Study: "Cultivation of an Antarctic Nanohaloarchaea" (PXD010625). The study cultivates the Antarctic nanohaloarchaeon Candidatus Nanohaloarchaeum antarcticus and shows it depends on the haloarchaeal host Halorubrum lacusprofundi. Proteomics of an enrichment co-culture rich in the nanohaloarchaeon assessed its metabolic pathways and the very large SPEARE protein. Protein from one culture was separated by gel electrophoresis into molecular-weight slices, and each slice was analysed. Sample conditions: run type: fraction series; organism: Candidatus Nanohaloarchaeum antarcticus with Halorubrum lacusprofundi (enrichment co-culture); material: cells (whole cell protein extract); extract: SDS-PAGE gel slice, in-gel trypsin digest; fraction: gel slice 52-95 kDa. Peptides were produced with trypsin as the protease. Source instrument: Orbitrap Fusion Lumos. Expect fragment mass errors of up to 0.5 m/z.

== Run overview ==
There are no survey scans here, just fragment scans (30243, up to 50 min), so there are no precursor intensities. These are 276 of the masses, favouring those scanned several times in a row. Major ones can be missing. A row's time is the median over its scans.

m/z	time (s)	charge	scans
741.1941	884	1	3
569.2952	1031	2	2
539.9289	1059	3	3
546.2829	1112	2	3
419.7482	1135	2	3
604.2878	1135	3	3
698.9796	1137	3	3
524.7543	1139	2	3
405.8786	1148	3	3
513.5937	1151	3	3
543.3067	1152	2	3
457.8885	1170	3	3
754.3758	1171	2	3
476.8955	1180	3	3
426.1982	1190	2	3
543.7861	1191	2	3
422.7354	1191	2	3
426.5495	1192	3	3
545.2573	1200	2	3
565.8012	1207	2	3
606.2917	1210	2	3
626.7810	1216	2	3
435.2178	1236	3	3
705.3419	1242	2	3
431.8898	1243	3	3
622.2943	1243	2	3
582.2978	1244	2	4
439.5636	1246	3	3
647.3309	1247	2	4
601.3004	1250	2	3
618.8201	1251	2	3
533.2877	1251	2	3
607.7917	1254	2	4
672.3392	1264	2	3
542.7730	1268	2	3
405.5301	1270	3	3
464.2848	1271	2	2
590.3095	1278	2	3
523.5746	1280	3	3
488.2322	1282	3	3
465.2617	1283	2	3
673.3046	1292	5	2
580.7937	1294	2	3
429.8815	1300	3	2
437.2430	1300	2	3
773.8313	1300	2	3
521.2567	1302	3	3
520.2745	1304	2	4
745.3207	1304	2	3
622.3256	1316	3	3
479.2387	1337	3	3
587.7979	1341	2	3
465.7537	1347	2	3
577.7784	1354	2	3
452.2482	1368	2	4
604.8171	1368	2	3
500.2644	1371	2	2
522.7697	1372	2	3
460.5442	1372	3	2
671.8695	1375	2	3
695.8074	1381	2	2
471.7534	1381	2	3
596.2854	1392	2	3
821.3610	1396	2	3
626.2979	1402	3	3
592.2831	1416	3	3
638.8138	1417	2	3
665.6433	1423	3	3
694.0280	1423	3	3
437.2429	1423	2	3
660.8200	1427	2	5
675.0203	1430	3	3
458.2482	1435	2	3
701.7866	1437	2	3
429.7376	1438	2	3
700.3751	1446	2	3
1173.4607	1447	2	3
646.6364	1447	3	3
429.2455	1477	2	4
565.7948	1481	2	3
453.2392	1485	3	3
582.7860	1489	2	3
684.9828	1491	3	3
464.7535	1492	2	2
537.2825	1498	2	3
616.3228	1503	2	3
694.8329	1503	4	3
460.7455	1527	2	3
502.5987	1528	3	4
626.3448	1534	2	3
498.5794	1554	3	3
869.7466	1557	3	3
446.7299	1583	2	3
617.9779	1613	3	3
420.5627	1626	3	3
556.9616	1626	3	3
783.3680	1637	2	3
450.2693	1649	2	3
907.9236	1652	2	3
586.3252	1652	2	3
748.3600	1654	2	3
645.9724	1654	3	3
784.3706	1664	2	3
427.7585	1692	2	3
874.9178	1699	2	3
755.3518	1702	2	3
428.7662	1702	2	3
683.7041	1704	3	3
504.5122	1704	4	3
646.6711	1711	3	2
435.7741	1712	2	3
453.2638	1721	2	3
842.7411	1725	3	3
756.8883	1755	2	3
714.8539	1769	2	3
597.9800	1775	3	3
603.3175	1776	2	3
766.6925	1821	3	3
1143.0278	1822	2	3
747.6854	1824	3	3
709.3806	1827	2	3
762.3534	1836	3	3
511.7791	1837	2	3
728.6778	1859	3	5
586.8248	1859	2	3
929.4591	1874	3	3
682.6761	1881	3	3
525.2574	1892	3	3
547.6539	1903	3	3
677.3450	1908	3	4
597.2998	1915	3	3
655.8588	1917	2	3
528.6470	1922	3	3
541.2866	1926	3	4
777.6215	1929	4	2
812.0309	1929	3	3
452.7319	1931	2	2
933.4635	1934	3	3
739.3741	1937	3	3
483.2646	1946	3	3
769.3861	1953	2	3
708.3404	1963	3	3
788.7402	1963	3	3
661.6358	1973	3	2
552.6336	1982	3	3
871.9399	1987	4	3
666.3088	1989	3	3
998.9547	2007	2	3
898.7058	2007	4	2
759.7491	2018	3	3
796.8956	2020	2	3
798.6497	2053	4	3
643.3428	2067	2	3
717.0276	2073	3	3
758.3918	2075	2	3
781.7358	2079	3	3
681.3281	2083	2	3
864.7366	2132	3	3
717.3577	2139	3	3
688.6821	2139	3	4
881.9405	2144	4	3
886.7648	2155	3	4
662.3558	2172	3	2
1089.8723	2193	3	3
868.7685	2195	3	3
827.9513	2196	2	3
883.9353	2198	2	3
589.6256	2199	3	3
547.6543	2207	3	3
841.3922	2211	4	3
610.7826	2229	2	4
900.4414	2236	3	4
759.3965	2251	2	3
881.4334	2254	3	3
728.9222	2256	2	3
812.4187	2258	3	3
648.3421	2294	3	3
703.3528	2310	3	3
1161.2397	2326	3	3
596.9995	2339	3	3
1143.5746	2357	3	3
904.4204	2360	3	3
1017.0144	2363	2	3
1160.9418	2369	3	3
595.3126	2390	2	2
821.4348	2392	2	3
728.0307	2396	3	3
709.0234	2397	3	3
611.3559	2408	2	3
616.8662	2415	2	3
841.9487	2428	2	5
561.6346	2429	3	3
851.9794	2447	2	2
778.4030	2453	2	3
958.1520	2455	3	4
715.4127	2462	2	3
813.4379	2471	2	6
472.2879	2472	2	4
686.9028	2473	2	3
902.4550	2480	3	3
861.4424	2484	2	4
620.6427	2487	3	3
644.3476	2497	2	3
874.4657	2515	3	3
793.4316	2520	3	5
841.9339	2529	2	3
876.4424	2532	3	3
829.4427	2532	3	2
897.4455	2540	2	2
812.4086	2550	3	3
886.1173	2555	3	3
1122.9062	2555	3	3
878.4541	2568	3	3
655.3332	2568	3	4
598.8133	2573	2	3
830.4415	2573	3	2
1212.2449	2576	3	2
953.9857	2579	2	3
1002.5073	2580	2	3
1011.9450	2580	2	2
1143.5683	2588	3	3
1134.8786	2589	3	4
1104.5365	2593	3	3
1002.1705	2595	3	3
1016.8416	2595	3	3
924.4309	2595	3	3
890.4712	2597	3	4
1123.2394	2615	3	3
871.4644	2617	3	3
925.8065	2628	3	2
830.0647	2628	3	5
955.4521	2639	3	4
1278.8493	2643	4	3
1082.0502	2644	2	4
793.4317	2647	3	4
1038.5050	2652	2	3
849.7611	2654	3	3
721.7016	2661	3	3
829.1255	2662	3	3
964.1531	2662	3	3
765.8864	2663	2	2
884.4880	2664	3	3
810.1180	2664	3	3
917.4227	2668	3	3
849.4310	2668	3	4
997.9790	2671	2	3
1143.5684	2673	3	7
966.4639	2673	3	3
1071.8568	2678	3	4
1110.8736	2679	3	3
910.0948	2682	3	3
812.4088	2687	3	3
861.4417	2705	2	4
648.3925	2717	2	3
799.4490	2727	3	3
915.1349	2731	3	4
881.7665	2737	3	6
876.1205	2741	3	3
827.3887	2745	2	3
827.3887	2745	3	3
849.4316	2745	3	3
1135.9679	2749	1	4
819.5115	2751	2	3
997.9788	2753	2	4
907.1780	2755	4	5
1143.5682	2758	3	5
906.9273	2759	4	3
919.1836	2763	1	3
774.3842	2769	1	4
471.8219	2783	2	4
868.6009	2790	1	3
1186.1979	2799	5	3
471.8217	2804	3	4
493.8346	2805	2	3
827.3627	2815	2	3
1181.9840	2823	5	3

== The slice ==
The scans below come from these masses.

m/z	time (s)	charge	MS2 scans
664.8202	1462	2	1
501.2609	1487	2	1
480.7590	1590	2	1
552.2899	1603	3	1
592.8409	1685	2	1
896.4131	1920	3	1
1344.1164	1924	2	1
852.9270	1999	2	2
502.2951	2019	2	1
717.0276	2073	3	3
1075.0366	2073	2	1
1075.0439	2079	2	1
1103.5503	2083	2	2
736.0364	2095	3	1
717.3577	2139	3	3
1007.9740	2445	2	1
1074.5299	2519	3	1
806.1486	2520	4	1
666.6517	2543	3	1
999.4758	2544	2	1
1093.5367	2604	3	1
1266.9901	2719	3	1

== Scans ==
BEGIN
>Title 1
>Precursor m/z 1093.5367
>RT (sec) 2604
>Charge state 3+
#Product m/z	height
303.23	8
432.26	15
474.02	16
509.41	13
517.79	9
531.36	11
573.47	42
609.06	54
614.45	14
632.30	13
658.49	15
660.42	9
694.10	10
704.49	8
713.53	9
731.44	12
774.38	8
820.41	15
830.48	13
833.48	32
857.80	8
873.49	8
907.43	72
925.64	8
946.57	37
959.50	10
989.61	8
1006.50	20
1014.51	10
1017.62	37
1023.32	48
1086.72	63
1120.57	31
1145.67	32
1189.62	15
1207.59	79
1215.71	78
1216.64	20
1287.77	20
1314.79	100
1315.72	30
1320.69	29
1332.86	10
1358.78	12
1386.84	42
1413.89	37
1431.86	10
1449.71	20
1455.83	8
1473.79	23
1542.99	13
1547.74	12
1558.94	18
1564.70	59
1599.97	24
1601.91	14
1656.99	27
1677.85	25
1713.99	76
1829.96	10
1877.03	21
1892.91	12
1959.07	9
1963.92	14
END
Plausible peptides:
1) YLRD[Carbamidomethyl]VEIAQAVASQIDELSNVSC[Carbamidomethyl]EVEQR, 0.30
2) [Carbamidomethyl]-YLRDVEIAQAVASQIDELSNVSC[Carbamidomethyl]EVEQR, 0.25
3) YLRDVE[Carbamidomethyl]IAQAVASQIDELSNVSC[Carbamidomethyl]EVEQR, 0.10
4) something else, 0.35
Too few site-determining ions to place the modification firmly.
Peak identities (first sequence): 303.23: y2 +QR; 432.26: y3 +E; 531.36: y4 +V; 660.42: y5 +E; 820.41: y6 +C[Carbamidomethyl]; 907.43: y7 +S; 1006.50: y8 +V; 1120.57: y9 +N; 1207.59: y10 +S; 1320.69: y11 +L; 1449.71: y12 +E; 1564.70: y13 +D; 1677.85: y14 +I; 1892.91: y16 +SQ; 1963.92: y17 +A; 704.49: b5; 833.48: b6 +E; 946.57: b7 +I; 474.02: b7++; 1017.62: b8 +A; 509.41: b8++; 1145.67: b9 +Q; 573.47: b9++; 609.06: b10++ +A; 658.49: b11++ +V; 1386.84: b12 +A; 694.10: b12++; 1473.79: b13 +S; 1601.91: b14 +Q; 857.80: b15++ +I; 1829.96: b16 +D; 1959.07: b17 +E; 1189.62: y10-H2O; 1547.74: y13-NH3; 830.48: y14-H2O++; 1455.83: b13-H2O; 989.61: a8; 1287.77: a11; 1358.78: a12

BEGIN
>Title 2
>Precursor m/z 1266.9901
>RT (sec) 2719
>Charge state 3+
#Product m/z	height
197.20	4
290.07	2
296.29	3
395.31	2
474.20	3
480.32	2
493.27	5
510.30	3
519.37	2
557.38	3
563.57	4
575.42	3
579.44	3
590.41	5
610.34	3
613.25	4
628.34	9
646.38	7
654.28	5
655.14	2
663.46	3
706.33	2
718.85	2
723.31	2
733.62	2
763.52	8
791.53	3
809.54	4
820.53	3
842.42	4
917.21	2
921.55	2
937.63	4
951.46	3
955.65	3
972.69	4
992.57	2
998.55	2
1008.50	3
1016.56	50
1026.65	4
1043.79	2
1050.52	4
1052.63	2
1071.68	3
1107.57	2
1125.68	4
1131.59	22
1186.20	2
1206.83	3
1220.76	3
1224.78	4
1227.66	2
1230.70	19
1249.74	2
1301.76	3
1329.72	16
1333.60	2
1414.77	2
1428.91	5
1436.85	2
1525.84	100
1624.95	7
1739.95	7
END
Plausible peptides:
1) TGMLATAPVIAVVTEYVDDLDVPVVVDPVMVAATGDR, 0.99
Peak identities: 519.37: y5; 590.41: y6 +A; 820.53: y8 +MV; 1016.56: y10 +PV; 1131.59: y11 +D; 1230.70: y12 +V; 1329.72: y13 +V; 1428.91: y14 +V; 1525.84: y15 +P; 763.52: y15++; 1624.95: y16 +V; 1739.95: y17 +D; 474.20: b5; 575.42: b6 +T; 646.38: b7 +A; 842.42: b9 +PV; 955.65: b10 +I; 1026.65: b11 +A; 1125.68: b12 +V; 1224.78: b13 +V; 1186.20: b23++; 628.34: b7-H2O; 937.63: b10-H2O; 1008.50: b11-H2O; 1206.83: b13-H2O; 1436.85: b15-H2O

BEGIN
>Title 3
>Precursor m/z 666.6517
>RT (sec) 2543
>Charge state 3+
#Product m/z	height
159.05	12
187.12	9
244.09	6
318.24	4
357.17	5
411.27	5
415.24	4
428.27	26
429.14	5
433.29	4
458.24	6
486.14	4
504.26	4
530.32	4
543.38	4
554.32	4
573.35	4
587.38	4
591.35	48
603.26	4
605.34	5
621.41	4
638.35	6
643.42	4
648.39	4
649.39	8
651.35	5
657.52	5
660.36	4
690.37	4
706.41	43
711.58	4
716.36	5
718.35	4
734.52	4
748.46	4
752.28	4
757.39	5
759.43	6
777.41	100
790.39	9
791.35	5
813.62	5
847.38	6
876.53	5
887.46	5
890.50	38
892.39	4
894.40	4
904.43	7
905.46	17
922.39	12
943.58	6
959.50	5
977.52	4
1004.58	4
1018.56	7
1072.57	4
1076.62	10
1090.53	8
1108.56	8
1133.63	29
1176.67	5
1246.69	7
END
Plausible peptides:
1) GEMDAFTLGWIADYPGVR, 0.99
Peak identities: 428.27: y4; 591.35: y5 +Y; 706.41: y6 +D; 777.41: y7 +A; 890.50: y8 +I; 1076.62: y9 +W; 1133.63: y10 +G; 1246.69: y11 +L; 187.12: b2 +GE; 318.24: b3 +M; 504.26: b5 +DA; 651.35: b6 +F; 752.28: b7 +T; 922.39: b9 +LG; 1108.56: b10 +W; 411.27: y4-NH3; 573.35: y5-H2O; 759.43: y7-H2O; 415.24: b4-H2O; 847.38: b8-H2O; 904.43: b9-H2O; 1090.53: b10-H2O; 159.05: Imm-W; 429.14: y4 iso1

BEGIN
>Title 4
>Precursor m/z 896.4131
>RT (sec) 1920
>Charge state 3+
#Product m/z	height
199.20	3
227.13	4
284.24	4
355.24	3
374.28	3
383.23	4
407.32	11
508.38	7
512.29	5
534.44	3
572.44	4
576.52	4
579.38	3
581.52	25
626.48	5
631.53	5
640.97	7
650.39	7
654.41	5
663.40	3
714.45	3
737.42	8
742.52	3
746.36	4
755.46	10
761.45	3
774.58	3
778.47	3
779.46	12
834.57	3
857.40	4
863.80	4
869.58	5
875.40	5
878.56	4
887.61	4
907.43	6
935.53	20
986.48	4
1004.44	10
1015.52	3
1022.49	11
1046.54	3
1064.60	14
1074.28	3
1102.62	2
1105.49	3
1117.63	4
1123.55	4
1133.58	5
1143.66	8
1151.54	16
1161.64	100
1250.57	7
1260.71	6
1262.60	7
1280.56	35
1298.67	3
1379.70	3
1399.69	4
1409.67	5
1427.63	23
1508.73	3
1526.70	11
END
Plausible peptides:
1) YLKEEDEDEEFVPEGVEAATPYK, 0.99
Peak identities: 407.32: y3 +PYK; 508.38: y4 +T; 579.38: y5 +A; 650.39: y6 +A; 779.46: y7 +E; 878.56: y8 +V; 935.53: y9 +G; 1064.60: y10 +E; 1161.64: y11 +P; 581.52: y11++; 1260.71: y12 +V; 534.44: b4; 663.40: b5 +E; 778.47: b6 +D; 907.43: b7 +E; 1022.49: b8 +D; 1151.54: b9 +E; 1280.56: b10 +E; 640.97: b10++; 1427.63: b11 +F; 714.45: b11++; 1526.70: b12 +V; 1143.66: y11-H2O; 1004.44: b8-H2O; 1409.67: b11-H2O; 1508.73: b12-H2O; 1123.55: a9

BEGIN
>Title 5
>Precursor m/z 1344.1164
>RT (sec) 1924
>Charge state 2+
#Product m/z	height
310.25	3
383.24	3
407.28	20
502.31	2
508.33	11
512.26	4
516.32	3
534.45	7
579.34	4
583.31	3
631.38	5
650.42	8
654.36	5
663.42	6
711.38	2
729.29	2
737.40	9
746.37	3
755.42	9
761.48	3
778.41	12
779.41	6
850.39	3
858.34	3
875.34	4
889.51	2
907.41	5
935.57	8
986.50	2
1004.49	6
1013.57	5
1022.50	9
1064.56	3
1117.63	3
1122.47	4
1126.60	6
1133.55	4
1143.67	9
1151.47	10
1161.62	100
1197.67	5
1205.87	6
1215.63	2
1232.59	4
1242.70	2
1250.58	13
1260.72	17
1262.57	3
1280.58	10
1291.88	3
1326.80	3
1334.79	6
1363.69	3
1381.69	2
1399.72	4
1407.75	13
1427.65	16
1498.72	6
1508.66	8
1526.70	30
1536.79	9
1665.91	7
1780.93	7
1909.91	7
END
The same neutral mass as scan 4, in a different charge state and at about the same time. Recurring here: that scan's y4, y5, y6, y7, y9, y10, y11 and y12.
Plausible peptides:
1) YLKEEDEDEEFVPEGVEAATPYK, 0.99
Peak identities: 310.25: y2 +YK; 407.28: y3 +P; 508.33: y4 +T; 579.34: y5 +A; 650.42: y6 +A; 779.41: y7 +E; 935.57: y9 +GV; 1064.56: y10 +E; 1161.62: y11 +P; 1260.72: y12 +V; 1407.75: y13 +F; 1536.79: y14 +E; 1665.91: y15 +E; 1780.93: y16 +D; 1909.91: y17 +E; 534.45: b4; 663.42: b5 +E; 778.41: b6 +D; 907.41: b7 +E; 1022.50: b8 +D; 1151.47: b9 +E; 1280.58: b10 +E; 1427.65: b11 +F; 1526.70: b12 +V; 1143.67: y11-H2O; 1242.70: y12-H2O; 516.32: b4-H2O; 889.51: b7-H2O; 1004.49: b8-H2O; 1133.55: b9-H2O; 1262.57: b10-H2O; 1508.66: b12-H2O; 1399.72: a11; 1498.72: a12

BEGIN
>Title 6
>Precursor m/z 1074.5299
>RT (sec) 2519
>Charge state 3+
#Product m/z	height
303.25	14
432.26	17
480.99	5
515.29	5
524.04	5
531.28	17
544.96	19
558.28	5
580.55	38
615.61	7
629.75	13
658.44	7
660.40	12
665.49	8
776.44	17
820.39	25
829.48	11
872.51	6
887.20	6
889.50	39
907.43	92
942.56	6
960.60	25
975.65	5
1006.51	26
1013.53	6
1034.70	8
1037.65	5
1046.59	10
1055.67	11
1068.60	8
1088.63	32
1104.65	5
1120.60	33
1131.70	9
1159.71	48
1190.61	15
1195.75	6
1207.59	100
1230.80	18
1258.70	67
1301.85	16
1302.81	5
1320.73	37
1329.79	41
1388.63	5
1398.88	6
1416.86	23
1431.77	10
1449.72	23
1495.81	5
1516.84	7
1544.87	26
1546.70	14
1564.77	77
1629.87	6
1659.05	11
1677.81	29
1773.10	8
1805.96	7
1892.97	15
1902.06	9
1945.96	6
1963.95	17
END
Plausible peptides:
1) YLRDVEIAQAVASQIDELSNVSC[Carbamidomethyl]EVEQR, 0.99
Peak identities: 303.25: y2 +QR; 432.26: y3 +E; 660.40: y5 +EV; 820.39: y6 +C[Carbamidomethyl]; 907.43: y7 +S; 1006.51: y8 +V; 1120.60: y9 +N; 1207.59: y10 +S; 1320.73: y11 +L; 1449.72: y12 +E; 1564.77: y13 +D; 1677.81: y14 +I; 1805.96: y15 +Q; 1892.97: y16 +S; 1963.95: y17 +A; 776.44: b6; 889.50: b7 +I; 960.60: b8 +A; 480.99: b8++; 1088.63: b9 +Q; 544.96: b9++; 1159.71: b10 +A; 580.55: b10++; 1258.70: b11 +V; 629.75: b11++; 1329.79: b12 +A; 665.49: b12++; 1416.86: b13 +S; 1544.87: b14 +Q; 829.48: b15++ +I; 1773.10: b16 +D; 887.20: b16++; 1902.06: b17 +E; 1190.61: y10-NH3; 1431.77: y12-H2O; 1546.70: y13-H2O; 1945.96: y17-H2O; 872.51: b7-NH3; 1398.88: b13-H2O; 1230.80: a11; 1301.85: a12; 1516.84: a14; 531.28: y4 or b4-NH3; 1131.70: y20++ or a10; 1068.60: p-H2O+++

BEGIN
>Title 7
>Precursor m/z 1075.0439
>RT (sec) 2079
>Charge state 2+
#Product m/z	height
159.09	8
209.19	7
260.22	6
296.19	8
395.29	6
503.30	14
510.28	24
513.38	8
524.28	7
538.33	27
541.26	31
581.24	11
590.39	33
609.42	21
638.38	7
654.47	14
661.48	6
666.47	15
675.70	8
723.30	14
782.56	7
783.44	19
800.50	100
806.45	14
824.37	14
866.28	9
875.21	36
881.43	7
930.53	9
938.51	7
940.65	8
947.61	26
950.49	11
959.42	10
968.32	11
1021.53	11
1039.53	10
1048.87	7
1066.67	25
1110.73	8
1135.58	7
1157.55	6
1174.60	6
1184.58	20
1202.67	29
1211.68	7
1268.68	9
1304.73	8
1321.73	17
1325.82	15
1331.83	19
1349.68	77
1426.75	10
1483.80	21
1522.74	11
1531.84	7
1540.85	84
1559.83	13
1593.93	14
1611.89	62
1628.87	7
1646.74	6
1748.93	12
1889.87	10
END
Plausible peptides:
1) LTWHAGGTGGTYFPLSNEIK, 0.99
Peak identities: 260.22: y2 +IK; 503.30: y4 +NE; 590.39: y5 +S; 800.50: y7 +PL; 947.61: y8 +F; 1110.73: y9 +Y; 1211.68: y10 +T; 1268.68: y11 +G; 1325.82: y12 +G; 1426.75: y13 +T; 1483.80: y14 +G; 1540.85: y15 +G; 1611.89: y16 +A; 1748.93: y17 +H; 875.21: y17++; 968.32: y18++ +W; 538.33: b4; 609.42: b5 +A; 666.47: b6 +G; 723.30: b7 +G; 824.37: b8 +T; 881.43: b9 +G; 938.51: b10 +G; 1039.53: b11 +T; 1202.67: b12 +Y; 1349.68: b13 +F; 1559.83: b15 +PL; 1646.74: b16 +S; 1889.87: b18 +NE; 782.56: y7-H2O; 783.44: y7-NH3; 930.53: y8-NH3; 654.47: y12-H2O++; 1522.74: y15-H2O; 1593.93: y16-H2O; 806.45: b8-H2O; 1021.53: b11-H2O; 1184.58: b12-H2O; 1331.83: b13-H2O; 1628.87: b16-H2O; 510.28: a4; 638.38: a6; 1174.60: a12; 1321.73: a13; 1531.84: a15; 159.09: Imm-W

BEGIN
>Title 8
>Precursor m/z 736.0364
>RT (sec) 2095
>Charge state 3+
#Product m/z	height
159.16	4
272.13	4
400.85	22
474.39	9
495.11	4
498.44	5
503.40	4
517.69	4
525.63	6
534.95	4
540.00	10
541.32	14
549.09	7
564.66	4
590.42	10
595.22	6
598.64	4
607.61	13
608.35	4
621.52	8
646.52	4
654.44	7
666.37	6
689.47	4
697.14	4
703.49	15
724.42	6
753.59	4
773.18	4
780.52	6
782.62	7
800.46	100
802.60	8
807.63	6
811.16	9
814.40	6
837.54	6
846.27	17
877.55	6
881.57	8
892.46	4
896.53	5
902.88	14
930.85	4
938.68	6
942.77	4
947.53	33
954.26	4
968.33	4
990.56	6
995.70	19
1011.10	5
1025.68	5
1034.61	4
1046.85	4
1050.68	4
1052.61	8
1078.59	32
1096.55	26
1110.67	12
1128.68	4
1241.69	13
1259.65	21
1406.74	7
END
Plausible peptides:
1) [Carbamidomethyl]-LTWHAGGTGGTYFPLSNEIK, 0.40
2) LTWH[Carbamidomethyl]AGGTGGTYFPLSNEIK, 0.10
3) something else, 0.50
Too few site-determining ions to place the modification firmly.
Peak identities (first sequence): 503.40: y4; 590.42: y5 +S; 703.49: y6 +L; 800.46: y7 +P; 400.85: y7++; 947.53: y8 +F; 474.39: y8++; 1110.67: y9 +Y; 272.13: b2 +[Carbamidomethyl]-LT; 666.37: b5 +WHA; 780.52: b7 +GG; 881.57: b8 +T; 995.70: b10 +GG; 498.44: b10++; 1096.55: b11 +T; 1259.65: b12 +Y; 1406.74: b13 +F; 782.62: y7-H2O; 654.44: y12-H2O++; 1078.59: b11-H2O; 540.00: b11-H2O++; 1241.69: b12-H2O; 159.16: Imm-W

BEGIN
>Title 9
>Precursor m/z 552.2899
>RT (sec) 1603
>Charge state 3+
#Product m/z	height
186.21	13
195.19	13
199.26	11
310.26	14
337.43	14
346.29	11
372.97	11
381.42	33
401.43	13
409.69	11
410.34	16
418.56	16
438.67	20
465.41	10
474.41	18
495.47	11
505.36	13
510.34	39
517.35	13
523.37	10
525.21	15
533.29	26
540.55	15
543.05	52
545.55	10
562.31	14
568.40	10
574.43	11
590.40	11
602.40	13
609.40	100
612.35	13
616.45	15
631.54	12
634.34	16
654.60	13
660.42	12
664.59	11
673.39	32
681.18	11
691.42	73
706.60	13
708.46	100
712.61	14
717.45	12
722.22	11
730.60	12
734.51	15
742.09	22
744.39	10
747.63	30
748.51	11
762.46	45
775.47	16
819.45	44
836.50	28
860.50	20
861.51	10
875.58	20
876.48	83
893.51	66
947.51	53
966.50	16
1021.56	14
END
Plausible peptides:
1) GHPIGATGAGQVVEAYK, 0.99
Peak identities: 310.26: y2 +YK; 510.34: y4 +EA; 609.40: y5 +V; 708.46: y6 +V; 836.50: y7 +Q; 893.51: y8 +G; 1021.56: y10 +GA; 195.19: b2 +GH; 533.29: b6; 634.34: b7 +T; 691.42: b8 +G; 346.29: b8++; 762.46: b9 +A; 819.45: b10 +G; 410.34: b10++; 947.51: b11 +Q; 673.39: b15++; 744.39: b9-H2O; 401.43: b10-H2O++; 465.41: b11-H2O++; 664.59: b15-H2O++; 505.36: a6; 381.42: y3 or b9++

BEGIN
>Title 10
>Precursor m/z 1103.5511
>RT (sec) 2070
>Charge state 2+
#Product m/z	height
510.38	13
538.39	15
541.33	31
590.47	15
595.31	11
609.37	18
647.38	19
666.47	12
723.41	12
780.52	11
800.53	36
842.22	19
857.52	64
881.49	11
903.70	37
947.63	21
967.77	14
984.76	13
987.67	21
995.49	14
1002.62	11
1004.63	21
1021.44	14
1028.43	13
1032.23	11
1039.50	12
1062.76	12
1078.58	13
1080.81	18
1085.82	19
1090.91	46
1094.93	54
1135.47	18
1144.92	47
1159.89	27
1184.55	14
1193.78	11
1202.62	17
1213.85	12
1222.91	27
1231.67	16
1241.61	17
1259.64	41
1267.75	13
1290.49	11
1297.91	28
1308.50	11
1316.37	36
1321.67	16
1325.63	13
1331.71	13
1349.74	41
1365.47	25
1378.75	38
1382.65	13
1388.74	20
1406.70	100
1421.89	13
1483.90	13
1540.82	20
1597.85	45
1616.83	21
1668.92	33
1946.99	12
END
Against scan 7, the neutral mass is about 57.01 Da heavier. The peaks in common include that scan's b4, b5, b6, b7, b9, b11, b12 and b13. Moved by the same mass: that scan's b18 to 1946.99, y5 to 647.38, y7 to 857.52, y8 to 1004.63, y11 to 1325.63.
Plausible peptides:
1) LTWHAGGTGGTYFPLSNE[Carbamidomethyl]IK, 0.60
2) something else, 0.40
Peak identities: 647.38: y5; 857.52: y7 +PL; 1004.63: y8 +F; 1325.63: y11 +GTY; 1382.65: y12 +G; 1483.90: y13 +T; 1540.82: y14 +G; 1597.85: y15 +G; 1668.92: y16 +A; 903.70: y17++ +H; 538.39: b4; 609.37: b5 +A; 666.47: b6 +G; 723.41: b7 +G; 881.49: b9 +TG; 1039.50: b11 +GT; 1202.62: b12 +Y; 1349.74: b13 +F; 780.52: b15++ +PL; 1946.99: b18 +SNE[Carbamidomethyl]; 1184.55: b12-H2O; 1331.71: b13-H2O; 510.38: a4; 1321.67: a13; 987.67: y8-NH3 or y18-H2O++; 1094.93: p-H2O++

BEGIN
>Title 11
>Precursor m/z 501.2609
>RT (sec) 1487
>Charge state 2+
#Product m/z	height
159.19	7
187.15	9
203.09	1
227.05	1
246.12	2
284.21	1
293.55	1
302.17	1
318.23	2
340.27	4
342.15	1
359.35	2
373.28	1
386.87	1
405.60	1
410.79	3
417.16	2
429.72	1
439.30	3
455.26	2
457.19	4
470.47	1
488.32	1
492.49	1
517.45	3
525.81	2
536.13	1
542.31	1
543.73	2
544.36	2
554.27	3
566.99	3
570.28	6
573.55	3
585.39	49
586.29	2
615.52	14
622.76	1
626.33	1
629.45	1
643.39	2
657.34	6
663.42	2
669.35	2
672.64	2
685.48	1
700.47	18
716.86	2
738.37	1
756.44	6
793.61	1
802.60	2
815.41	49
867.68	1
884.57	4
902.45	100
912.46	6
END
Plausible peptides:
1) VSDDPEIVK, 0.99
Peak identities: 359.35: y3 +IVK; 585.39: y5 +PE; 700.47: y6 +D; 815.41: y7 +D; 902.45: y8 +S; 187.15: b2 +VS; 756.44: b7; 884.57: y8-H2O; 159.19: a2; 586.29: y5 iso1

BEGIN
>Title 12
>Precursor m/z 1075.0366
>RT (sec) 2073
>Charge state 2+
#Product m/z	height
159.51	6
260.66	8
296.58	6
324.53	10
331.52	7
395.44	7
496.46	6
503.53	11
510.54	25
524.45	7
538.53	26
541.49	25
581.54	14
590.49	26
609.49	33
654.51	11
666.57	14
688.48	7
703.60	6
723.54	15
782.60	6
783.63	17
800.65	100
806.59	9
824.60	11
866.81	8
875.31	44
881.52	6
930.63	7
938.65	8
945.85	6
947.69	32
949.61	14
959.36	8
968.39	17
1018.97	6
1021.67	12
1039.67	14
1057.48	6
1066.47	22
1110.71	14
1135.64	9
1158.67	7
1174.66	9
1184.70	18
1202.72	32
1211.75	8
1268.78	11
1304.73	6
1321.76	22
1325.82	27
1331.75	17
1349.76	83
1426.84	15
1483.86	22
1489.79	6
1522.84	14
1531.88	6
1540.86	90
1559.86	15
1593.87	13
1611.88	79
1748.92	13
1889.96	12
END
Same precursor as scan 7 and at about the same time. Recurring here: that scan's y12, y13, y14, y15, y16, y17, y17++ and y18++.
Plausible peptides:
1) LTWHAGGTGGTYFPLSNEIK, 0.99
Peak identities: 503.53: y4; 590.49: y5 +S; 703.60: y6 +L; 800.65: y7 +P; 947.69: y8 +F; 1110.71: y9 +Y; 1211.75: y10 +T; 1268.78: y11 +G; 1325.82: y12 +G; 1426.84: y13 +T; 1483.86: y14 +G; 1540.86: y15 +G; 1611.88: y16 +A; 1748.92: y17 +H; 875.31: y17++; 968.39: y18++ +W; 1018.97: y19++ +T; 538.53: b4; 609.49: b5 +A; 666.57: b6 +G; 723.54: b7 +G; 824.60: b8 +T; 881.52: b9 +G; 938.65: b10 +G; 1039.67: b11 +T; 1202.72: b12 +Y; 1349.76: b13 +F; 1559.86: b15 +PL; 1889.96: b18 +SNE; 782.60: y7-H2O; 783.63: y7-NH3; 930.63: y8-NH3; 654.51: y12-H2O++; 1522.84: y15-H2O; 1593.87: y16-H2O; 959.36: y18-H2O++; 806.59: b8-H2O; 1021.67: b11-H2O; 1184.70: b12-H2O; 1331.75: b13-H2O; 510.54: a4; 581.54: a5; 1174.66: a12; 1321.76: a13; 1531.88: a15; 1066.47: p-H2O++

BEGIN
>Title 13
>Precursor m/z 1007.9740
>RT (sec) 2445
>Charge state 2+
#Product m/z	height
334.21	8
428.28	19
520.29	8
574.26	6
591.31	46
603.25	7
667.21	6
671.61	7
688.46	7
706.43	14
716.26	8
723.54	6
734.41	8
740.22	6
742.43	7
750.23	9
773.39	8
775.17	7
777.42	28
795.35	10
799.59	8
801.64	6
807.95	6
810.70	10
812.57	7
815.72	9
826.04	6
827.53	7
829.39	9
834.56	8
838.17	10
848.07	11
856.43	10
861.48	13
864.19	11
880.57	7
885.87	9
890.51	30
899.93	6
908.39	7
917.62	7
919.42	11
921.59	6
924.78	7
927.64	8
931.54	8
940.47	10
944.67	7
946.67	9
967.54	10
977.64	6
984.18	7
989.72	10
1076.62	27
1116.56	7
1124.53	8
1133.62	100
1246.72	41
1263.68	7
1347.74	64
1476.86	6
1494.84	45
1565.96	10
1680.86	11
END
Plausible peptides:
1) GEM[Oxidation]DAFTLGWIADYPGVR as its M+1 isotope, 0.99
Peak identities: 428.28: y4; 591.31: y5 +Y; 706.43: y6 +D; 777.42: y7 +A; 890.51: y8 +I; 1076.62: y9 +W; 1133.62: y10 +G; 1246.72: y11 +L; 1347.74: y12 +T; 1494.84: y13 +F; 1565.96: y14 +A; 1680.86: y15 +D; 334.21: b3 +GEM[Oxidation]; 520.29: b5 +DA; 667.21: b6 +F; 1124.53: b10; 574.26: y5-NH3; 688.46: y6-H2O; 1116.56: y10-NH3; 1476.86: y13-H2O; 750.23: b7-H2O; 740.22: a7

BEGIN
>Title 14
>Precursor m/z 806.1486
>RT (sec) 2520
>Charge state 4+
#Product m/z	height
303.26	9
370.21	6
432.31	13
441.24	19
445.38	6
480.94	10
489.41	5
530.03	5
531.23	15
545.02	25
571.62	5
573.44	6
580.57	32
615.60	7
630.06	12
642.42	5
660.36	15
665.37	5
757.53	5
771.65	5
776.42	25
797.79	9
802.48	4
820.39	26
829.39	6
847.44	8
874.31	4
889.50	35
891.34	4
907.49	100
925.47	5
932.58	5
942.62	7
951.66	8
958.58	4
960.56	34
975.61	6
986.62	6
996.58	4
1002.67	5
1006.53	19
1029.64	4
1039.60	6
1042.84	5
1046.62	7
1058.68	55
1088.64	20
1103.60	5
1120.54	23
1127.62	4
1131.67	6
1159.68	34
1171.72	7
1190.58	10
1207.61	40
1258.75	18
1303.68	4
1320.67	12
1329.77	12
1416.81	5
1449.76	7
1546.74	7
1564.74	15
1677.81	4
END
Same neutral mass as scan 6, at another charge and at about the same time. Recurring here: scan 6's y7, y8, y9, y10, y11, y12, y13 and y14.
Plausible peptides:
1) YLRDVEIAQAVASQIDELSNVSC[Carbamidomethyl]EVEQR, 0.99
Peak identities: 303.26: y2 +QR; 432.31: y3 +E; 660.36: y5 +EV; 820.39: y6 +C[Carbamidomethyl]; 907.49: y7 +S; 1006.53: y8 +V; 1120.54: y9 +N; 1207.61: y10 +S; 1320.67: y11 +L; 1449.76: y12 +E; 1564.74: y13 +D; 1677.81: y14 +I; 776.42: b6; 889.50: b7 +I; 960.56: b8 +A; 480.94: b8++; 1088.64: b9 +Q; 545.02: b9++; 1159.68: b10 +A; 580.57: b10++; 1258.75: b11 +V; 630.06: b11++; 1329.77: b12 +A; 665.37: b12++; 1416.81: b13 +S; 951.66: b17++; 642.42: y5-H2O; 802.48: y6-H2O; 1103.60: y9-NH3; 1190.58: y10-NH3; 1303.68: y11-NH3; 1546.74: y13-H2O; 1058.68: y19-H2O++; 932.58: a8; 531.23: y4 or b4-NH3

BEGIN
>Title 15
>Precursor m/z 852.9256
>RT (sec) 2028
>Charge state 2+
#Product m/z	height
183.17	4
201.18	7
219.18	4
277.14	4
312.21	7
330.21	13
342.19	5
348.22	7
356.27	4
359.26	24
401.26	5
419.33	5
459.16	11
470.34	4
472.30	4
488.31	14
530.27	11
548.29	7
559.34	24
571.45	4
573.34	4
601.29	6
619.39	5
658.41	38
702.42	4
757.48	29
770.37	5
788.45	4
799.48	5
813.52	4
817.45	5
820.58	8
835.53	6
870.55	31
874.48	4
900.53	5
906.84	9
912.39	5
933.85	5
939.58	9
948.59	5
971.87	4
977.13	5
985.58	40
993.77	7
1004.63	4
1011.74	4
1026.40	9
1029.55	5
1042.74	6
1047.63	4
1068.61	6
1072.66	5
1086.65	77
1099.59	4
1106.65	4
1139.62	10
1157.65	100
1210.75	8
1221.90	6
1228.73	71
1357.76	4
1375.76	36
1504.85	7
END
Plausible peptides:
1) EAEFAATDLVVAEPSR, 0.99
Peak identities: 359.26: y3 +PSR; 488.31: y4 +E; 559.34: y5 +A; 658.41: y6 +V; 757.48: y7 +V; 870.55: y8 +L; 985.58: y9 +D; 1086.65: y10 +T; 1157.65: y11 +A; 1228.73: y12 +A; 1375.76: y13 +F; 1504.85: y14 +E; 788.45: y15++ +A; 201.18: b2 +EA; 330.21: b3 +E; 548.29: b5 +FA; 619.39: b6 +A; 835.53: b8 +TD; 948.59: b9 +L; 1047.63: b10 +V; 342.19: y3-NH3; 470.34: y4-H2O; 1068.61: y10-H2O; 1139.62: y11-H2O; 1210.75: y12-H2O; 1357.76: y13-H2O; 183.17: b2-H2O; 312.21: b3-H2O; 459.16: b4-H2O; 530.27: b5-H2O; 601.29: b6-H2O; 702.42: b7-H2O; 817.45: b8-H2O; 1029.55: b10-H2O

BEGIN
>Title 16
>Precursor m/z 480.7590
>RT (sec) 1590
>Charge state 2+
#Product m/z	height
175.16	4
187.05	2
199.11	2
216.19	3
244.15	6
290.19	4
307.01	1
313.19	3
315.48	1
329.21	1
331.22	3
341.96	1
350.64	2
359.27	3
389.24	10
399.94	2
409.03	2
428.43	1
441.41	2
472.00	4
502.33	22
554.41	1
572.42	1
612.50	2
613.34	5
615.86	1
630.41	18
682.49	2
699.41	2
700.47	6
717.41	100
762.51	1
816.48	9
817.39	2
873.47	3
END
Plausible peptides:
1) SGVSQLVDR, 0.99
Peak identities: 175.16: y1 +R; 290.19: y2 +D; 389.24: y3 +V; 502.33: y4 +L; 630.41: y5 +Q; 717.41: y6 +S; 359.27: y6++; 816.48: y7 +V; 873.47: y8 +G; 244.15: b3 +SGV; 331.22: b4 +S; 613.34: y5-NH3; 699.41: y6-H2O; 700.47: y6-NH3; 313.19: b4-H2O; 216.19: a3; 472.00: p-H2O++; 817.39: y7 iso1

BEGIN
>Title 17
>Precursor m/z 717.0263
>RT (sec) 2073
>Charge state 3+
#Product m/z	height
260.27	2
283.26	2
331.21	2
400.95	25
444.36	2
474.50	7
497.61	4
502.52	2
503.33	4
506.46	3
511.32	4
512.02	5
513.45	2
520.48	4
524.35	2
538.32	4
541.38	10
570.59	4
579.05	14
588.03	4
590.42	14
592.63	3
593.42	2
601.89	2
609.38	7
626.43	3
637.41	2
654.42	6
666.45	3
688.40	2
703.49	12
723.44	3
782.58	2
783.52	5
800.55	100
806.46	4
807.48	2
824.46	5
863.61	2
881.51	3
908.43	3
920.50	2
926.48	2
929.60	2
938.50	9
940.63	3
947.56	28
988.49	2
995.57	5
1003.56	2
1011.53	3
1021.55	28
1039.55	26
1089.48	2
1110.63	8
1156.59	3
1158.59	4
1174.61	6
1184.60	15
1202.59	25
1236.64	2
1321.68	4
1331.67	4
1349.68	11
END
Same neutral mass as scan 12, at another charge and at about the same time. Recurring here: that scan's b12, b13, y4, y5, y6, y7, y8 and y9.
Plausible peptides:
1) LTWHAGGTGGTYFPLSNEIK, 0.99
Peak identities: 260.27: y2 +IK; 503.33: y4 +NE; 590.42: y5 +S; 703.49: y6 +L; 800.55: y7 +P; 400.95: y7++; 947.56: y8 +F; 474.50: y8++; 1110.63: y9 +Y; 538.32: b4; 609.38: b5 +A; 723.44: b7 +GG; 824.46: b8 +T; 881.51: b9 +G; 938.50: b10 +G; 1039.55: b11 +T; 1202.59: b12 +Y; 1349.68: b13 +F; 782.58: y7-H2O; 783.52: y7-NH3; 929.60: y8-H2O; 654.42: y12-H2O++; 1021.55: b11-H2O; 511.32: b11-H2O++; 1184.60: b12-H2O; 1331.67: b13-H2O

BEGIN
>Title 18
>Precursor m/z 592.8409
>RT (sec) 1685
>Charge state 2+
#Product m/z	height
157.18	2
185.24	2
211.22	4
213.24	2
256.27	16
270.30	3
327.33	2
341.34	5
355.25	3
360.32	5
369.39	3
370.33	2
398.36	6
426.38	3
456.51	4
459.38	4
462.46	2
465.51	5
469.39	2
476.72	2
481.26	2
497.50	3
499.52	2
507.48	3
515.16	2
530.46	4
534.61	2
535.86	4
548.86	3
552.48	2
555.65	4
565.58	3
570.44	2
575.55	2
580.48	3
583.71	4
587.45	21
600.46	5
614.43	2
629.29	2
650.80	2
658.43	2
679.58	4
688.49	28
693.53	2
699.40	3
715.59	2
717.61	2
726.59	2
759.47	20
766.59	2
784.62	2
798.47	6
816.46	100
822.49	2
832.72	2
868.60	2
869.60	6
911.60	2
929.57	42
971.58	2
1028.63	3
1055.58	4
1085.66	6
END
Plausible peptides:
1) VGVLGATGAVGQR, 0.99
Peak identities: 360.32: y3 +GQR; 459.38: y4 +V; 530.46: y5 +A; 587.45: y6 +G; 688.49: y7 +T; 759.47: y8 +A; 816.46: y9 +G; 929.57: y10 +L; 1028.63: y11 +V; 1085.66: y12 +G; 256.27: b3 +VGV; 369.39: b4 +L; 426.38: b5 +G; 497.50: b6 +A; 726.59: b9 +TGA; 798.47: y9-H2O; 911.60: y10-H2O; 580.48: b7-H2O; 341.34: a4; 398.36: a5; 469.39: a6

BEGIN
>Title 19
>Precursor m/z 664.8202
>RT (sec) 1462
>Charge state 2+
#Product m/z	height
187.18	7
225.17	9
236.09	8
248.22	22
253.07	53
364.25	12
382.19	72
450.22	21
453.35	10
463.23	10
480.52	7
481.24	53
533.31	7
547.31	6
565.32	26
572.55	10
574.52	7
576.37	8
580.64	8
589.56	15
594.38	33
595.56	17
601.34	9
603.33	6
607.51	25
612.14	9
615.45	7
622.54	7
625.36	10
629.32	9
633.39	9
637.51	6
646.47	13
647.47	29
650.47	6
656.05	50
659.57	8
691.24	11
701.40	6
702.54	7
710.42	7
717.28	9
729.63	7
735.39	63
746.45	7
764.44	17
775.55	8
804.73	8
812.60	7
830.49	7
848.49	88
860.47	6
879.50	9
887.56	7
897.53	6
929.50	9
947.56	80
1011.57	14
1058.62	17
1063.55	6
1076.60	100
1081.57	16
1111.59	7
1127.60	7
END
Plausible peptides:
1) DHEVIAVDSDTK, 0.99
Peak identities: 248.22: y2 +TK; 450.22: y4 +SD; 565.32: y5 +D; 735.39: y7 +AV; 848.49: y8 +I; 947.56: y9 +V; 1076.60: y10 +E; 607.51: y11++ +H; 253.07: b2 +DH; 382.19: b3 +E; 481.24: b4 +V; 594.38: b5 +I; 764.44: b7 +AV; 879.50: b8 +D; 1081.57: b10 +SD; 547.31: y5-H2O; 830.49: y8-H2O; 929.50: y9-H2O; 1058.62: y10-H2O; 236.09: b2-NH3; 364.25: b3-H2O; 463.23: b4-H2O; 576.37: b5-H2O; 746.45: b7-H2O; 1063.55: b10-H2O; 225.17: a2; 453.35: a4; 656.05: p-H2O++; 595.56: b5 iso1

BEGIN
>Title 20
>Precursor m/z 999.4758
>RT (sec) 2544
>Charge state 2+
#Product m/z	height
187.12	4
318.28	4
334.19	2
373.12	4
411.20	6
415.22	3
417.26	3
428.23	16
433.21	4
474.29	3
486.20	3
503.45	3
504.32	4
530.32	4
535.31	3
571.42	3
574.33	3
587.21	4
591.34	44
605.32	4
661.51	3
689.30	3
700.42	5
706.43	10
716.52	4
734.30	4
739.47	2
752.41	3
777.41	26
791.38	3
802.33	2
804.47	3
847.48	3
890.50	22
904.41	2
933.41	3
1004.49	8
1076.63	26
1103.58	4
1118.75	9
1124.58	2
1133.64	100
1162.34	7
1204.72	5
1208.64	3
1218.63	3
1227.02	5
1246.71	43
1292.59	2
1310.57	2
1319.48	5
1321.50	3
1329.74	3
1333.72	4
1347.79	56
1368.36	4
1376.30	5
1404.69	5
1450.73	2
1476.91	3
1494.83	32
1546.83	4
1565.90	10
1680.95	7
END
Same neutral mass as scan 3, at another charge and at about the same time. Shared peaks include that scan's y4, y5, y6, y7, y8, y9, y10 and y11.
Plausible peptides:
1) GEMDAFTLGWIADYPGVR, 0.99
Peak identities: 428.23: y4; 591.34: y5 +Y; 706.43: y6 +D; 777.41: y7 +A; 890.50: y8 +I; 1076.63: y9 +W; 1133.64: y10 +G; 1246.71: y11 +L; 1347.79: y12 +T; 1494.83: y13 +F; 1565.90: y14 +A; 1680.95: y15 +D; 187.12: b2 +GE; 318.28: b3 +M; 433.21: b4 +D; 504.32: b5 +A; 752.41: b7 +FT; 1292.59: b12; 411.20: y4-NH3; 574.33: y5-NH3; 689.30: y6-NH3; 1329.74: y12-H2O; 1476.91: y13-H2O; 415.22: b4-H2O; 486.20: b5-H2O; 734.30: b7-H2O; 847.48: b8-H2O; 904.41: b9-H2O

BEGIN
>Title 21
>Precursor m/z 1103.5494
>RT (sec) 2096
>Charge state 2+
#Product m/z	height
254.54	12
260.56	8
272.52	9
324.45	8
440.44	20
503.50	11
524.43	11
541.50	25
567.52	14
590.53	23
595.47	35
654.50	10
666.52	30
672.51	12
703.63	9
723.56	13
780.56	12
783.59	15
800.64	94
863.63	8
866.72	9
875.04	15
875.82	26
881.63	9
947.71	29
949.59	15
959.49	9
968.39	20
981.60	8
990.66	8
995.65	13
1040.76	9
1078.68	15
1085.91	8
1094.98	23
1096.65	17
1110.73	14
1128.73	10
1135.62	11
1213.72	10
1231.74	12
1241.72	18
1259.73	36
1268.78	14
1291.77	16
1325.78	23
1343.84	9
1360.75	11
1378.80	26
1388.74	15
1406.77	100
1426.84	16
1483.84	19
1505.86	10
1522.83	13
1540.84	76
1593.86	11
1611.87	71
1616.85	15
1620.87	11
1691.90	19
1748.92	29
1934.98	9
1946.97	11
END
Compared with scan 7, this peptide measures about 57.01 Da heavier. Shared peaks include scan 7's y12, y13, y14, y15, y16, y17, y17++ and y18++. Shifted by that mass: scan 7's b4 to 595.47, b5 to 666.52, b6 to 723.56, b7 to 780.56, b8 to 881.63.
Plausible peptides:
1) [Carbamidomethyl]-LTWHAGGTGGTYFPLSNEIK, 0.70
2) something else, 0.30
Peak identities: 503.50: y4; 590.53: y5 +S; 703.63: y6 +L; 800.64: y7 +P; 947.71: y8 +F; 1110.73: y9 +Y; 1268.78: y11 +GT; 1325.78: y12 +G; 1426.84: y13 +T; 1483.84: y14 +G; 1540.84: y15 +G; 1611.87: y16 +A; 1748.92: y17 +H; 875.04: y17++; 1934.98: y18 +W; 968.39: y18++; 595.47: b4; 666.52: b5 +A; 723.56: b6 +G; 780.56: b7 +G; 881.63: b8 +T; 995.65: b10 +GG; 1096.65: b11 +T; 1259.73: b12 +Y; 1406.77: b13 +F; 1616.85: b15 +PL; 1946.97: b18 +SNE; 783.59: y7-NH3; 654.50: y12-H2O++; 1522.83: y15-H2O; 1593.86: y16-H2O; 440.44: b3-H2O; 863.63: b8-H2O; 1078.68: b11-H2O; 1241.72: b12-H2O; 1388.74: b13-H2O; 567.52: a4; 1231.74: a12; 1378.80: a13; 1094.98: p-H2O++

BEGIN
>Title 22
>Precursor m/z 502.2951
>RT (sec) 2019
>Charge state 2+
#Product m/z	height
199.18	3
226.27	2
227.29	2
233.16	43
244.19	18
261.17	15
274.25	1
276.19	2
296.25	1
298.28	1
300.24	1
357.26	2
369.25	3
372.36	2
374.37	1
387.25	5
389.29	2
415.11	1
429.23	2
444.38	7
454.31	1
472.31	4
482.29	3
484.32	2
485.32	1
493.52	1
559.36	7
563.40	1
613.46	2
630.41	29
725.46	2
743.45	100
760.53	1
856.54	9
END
Plausible peptides:
1) FIIADSLPK, 0.99
Peak identities: 244.19: y2 +PK; 444.38: y4 +SL; 559.36: y5 +D; 630.41: y6 +A; 743.45: y7 +I; 372.36: y7++; 856.54: y8 +I; 261.17: b2 +FI; 226.27: y2-H2O; 233.16: a2

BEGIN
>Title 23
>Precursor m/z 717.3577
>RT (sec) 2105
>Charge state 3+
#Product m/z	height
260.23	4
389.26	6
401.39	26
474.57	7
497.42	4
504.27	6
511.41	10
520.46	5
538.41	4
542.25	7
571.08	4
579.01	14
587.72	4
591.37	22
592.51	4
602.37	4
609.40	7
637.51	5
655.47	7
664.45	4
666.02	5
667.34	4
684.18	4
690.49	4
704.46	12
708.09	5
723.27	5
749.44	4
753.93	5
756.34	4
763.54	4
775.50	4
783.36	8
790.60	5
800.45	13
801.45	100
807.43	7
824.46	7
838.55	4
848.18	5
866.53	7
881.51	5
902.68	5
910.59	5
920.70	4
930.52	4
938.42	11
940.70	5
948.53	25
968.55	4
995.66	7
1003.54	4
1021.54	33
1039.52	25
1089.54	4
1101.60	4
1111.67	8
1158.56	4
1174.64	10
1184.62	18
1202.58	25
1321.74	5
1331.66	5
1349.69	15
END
Compared with scan 7, this peptide measures about 0.98 Da heavier. Recurring here: that scan's b5, b8, b10, b11, b12, b13, y2 and y18++.
Plausible peptides:
1) LTWHAGGTGGTYFPLSN[Deamidated]EIK, 0.98
Peak identities: 260.23: y2 +IK; 389.26: y3 +E; 504.27: y4 +N[Deamidated]; 591.37: y5 +S; 704.46: y6 +L; 801.45: y7 +P; 948.53: y8 +F; 1111.67: y9 +Y; 968.55: y18++; 538.41: b4; 609.40: b5 +A; 824.46: b8 +GGT; 938.42: b10 +GG; 1039.52: b11 +T; 1202.58: b12 +Y; 1349.69: b13 +F; 930.52: y8-H2O; 1021.54: b11-H2O; 511.41: b11-H2O++; 1184.62: b12-H2O; 1331.66: b13-H2O; 1174.64: a12; 401.39: y7++ or b3; 592.51: y5 iso1

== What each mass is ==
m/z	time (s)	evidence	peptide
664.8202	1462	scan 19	DHEVIAVDSDTK
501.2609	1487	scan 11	VSDDPEIVK
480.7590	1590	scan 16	SGVSQLVDR
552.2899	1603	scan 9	GHPIGATGAGQVVEAYK
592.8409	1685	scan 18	VGVLGATGAVGQR
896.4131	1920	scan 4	YLKEEDEDEEFVPEGVEAATPYK
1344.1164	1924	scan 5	YLKEEDEDEEFVPEGVEAATPYK
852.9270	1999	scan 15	EAEFAATDLVVAEPSR
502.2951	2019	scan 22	FIIADSLPK
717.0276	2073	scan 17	LTWHAGGTGGTYFPLSNEIK
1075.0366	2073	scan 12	LTWHAGGTGGTYFPLSNEIK
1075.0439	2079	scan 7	LTWHAGGTGGTYFPLSNEIK
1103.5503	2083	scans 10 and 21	[Carbamidomethyl]-LTWHAGGTGGTYFPLSNEIK (uncertain)
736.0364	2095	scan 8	[Carbamidomethyl]-LTWHAGGTGGTYFPLSNEIK (only a guess)
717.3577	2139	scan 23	LTWHAGGTGGTYFPLSN[Deamidated]EIK
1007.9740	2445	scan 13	GEM[Oxidation]DAFTLGWIADYPGVR as its M+1 isotope
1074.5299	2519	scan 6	YLRDVEIAQAVASQIDELSNVSC[Carbamidomethyl]EVEQR
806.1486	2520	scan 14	YLRDVEIAQAVASQIDELSNVSC[Carbamidomethyl]EVEQR
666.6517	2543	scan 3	GEMDAFTLGWIADYPGVR
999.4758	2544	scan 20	GEMDAFTLGWIADYPGVR
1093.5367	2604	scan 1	YLRD[Carbamidomethyl]VEIAQAVASQIDELSNVSC[Carbamidomethyl]EVEQR (only a guess)
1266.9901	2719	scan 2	TGMLATAPVIAVVTEYVDDLDVPVVVDPVMVAATGDR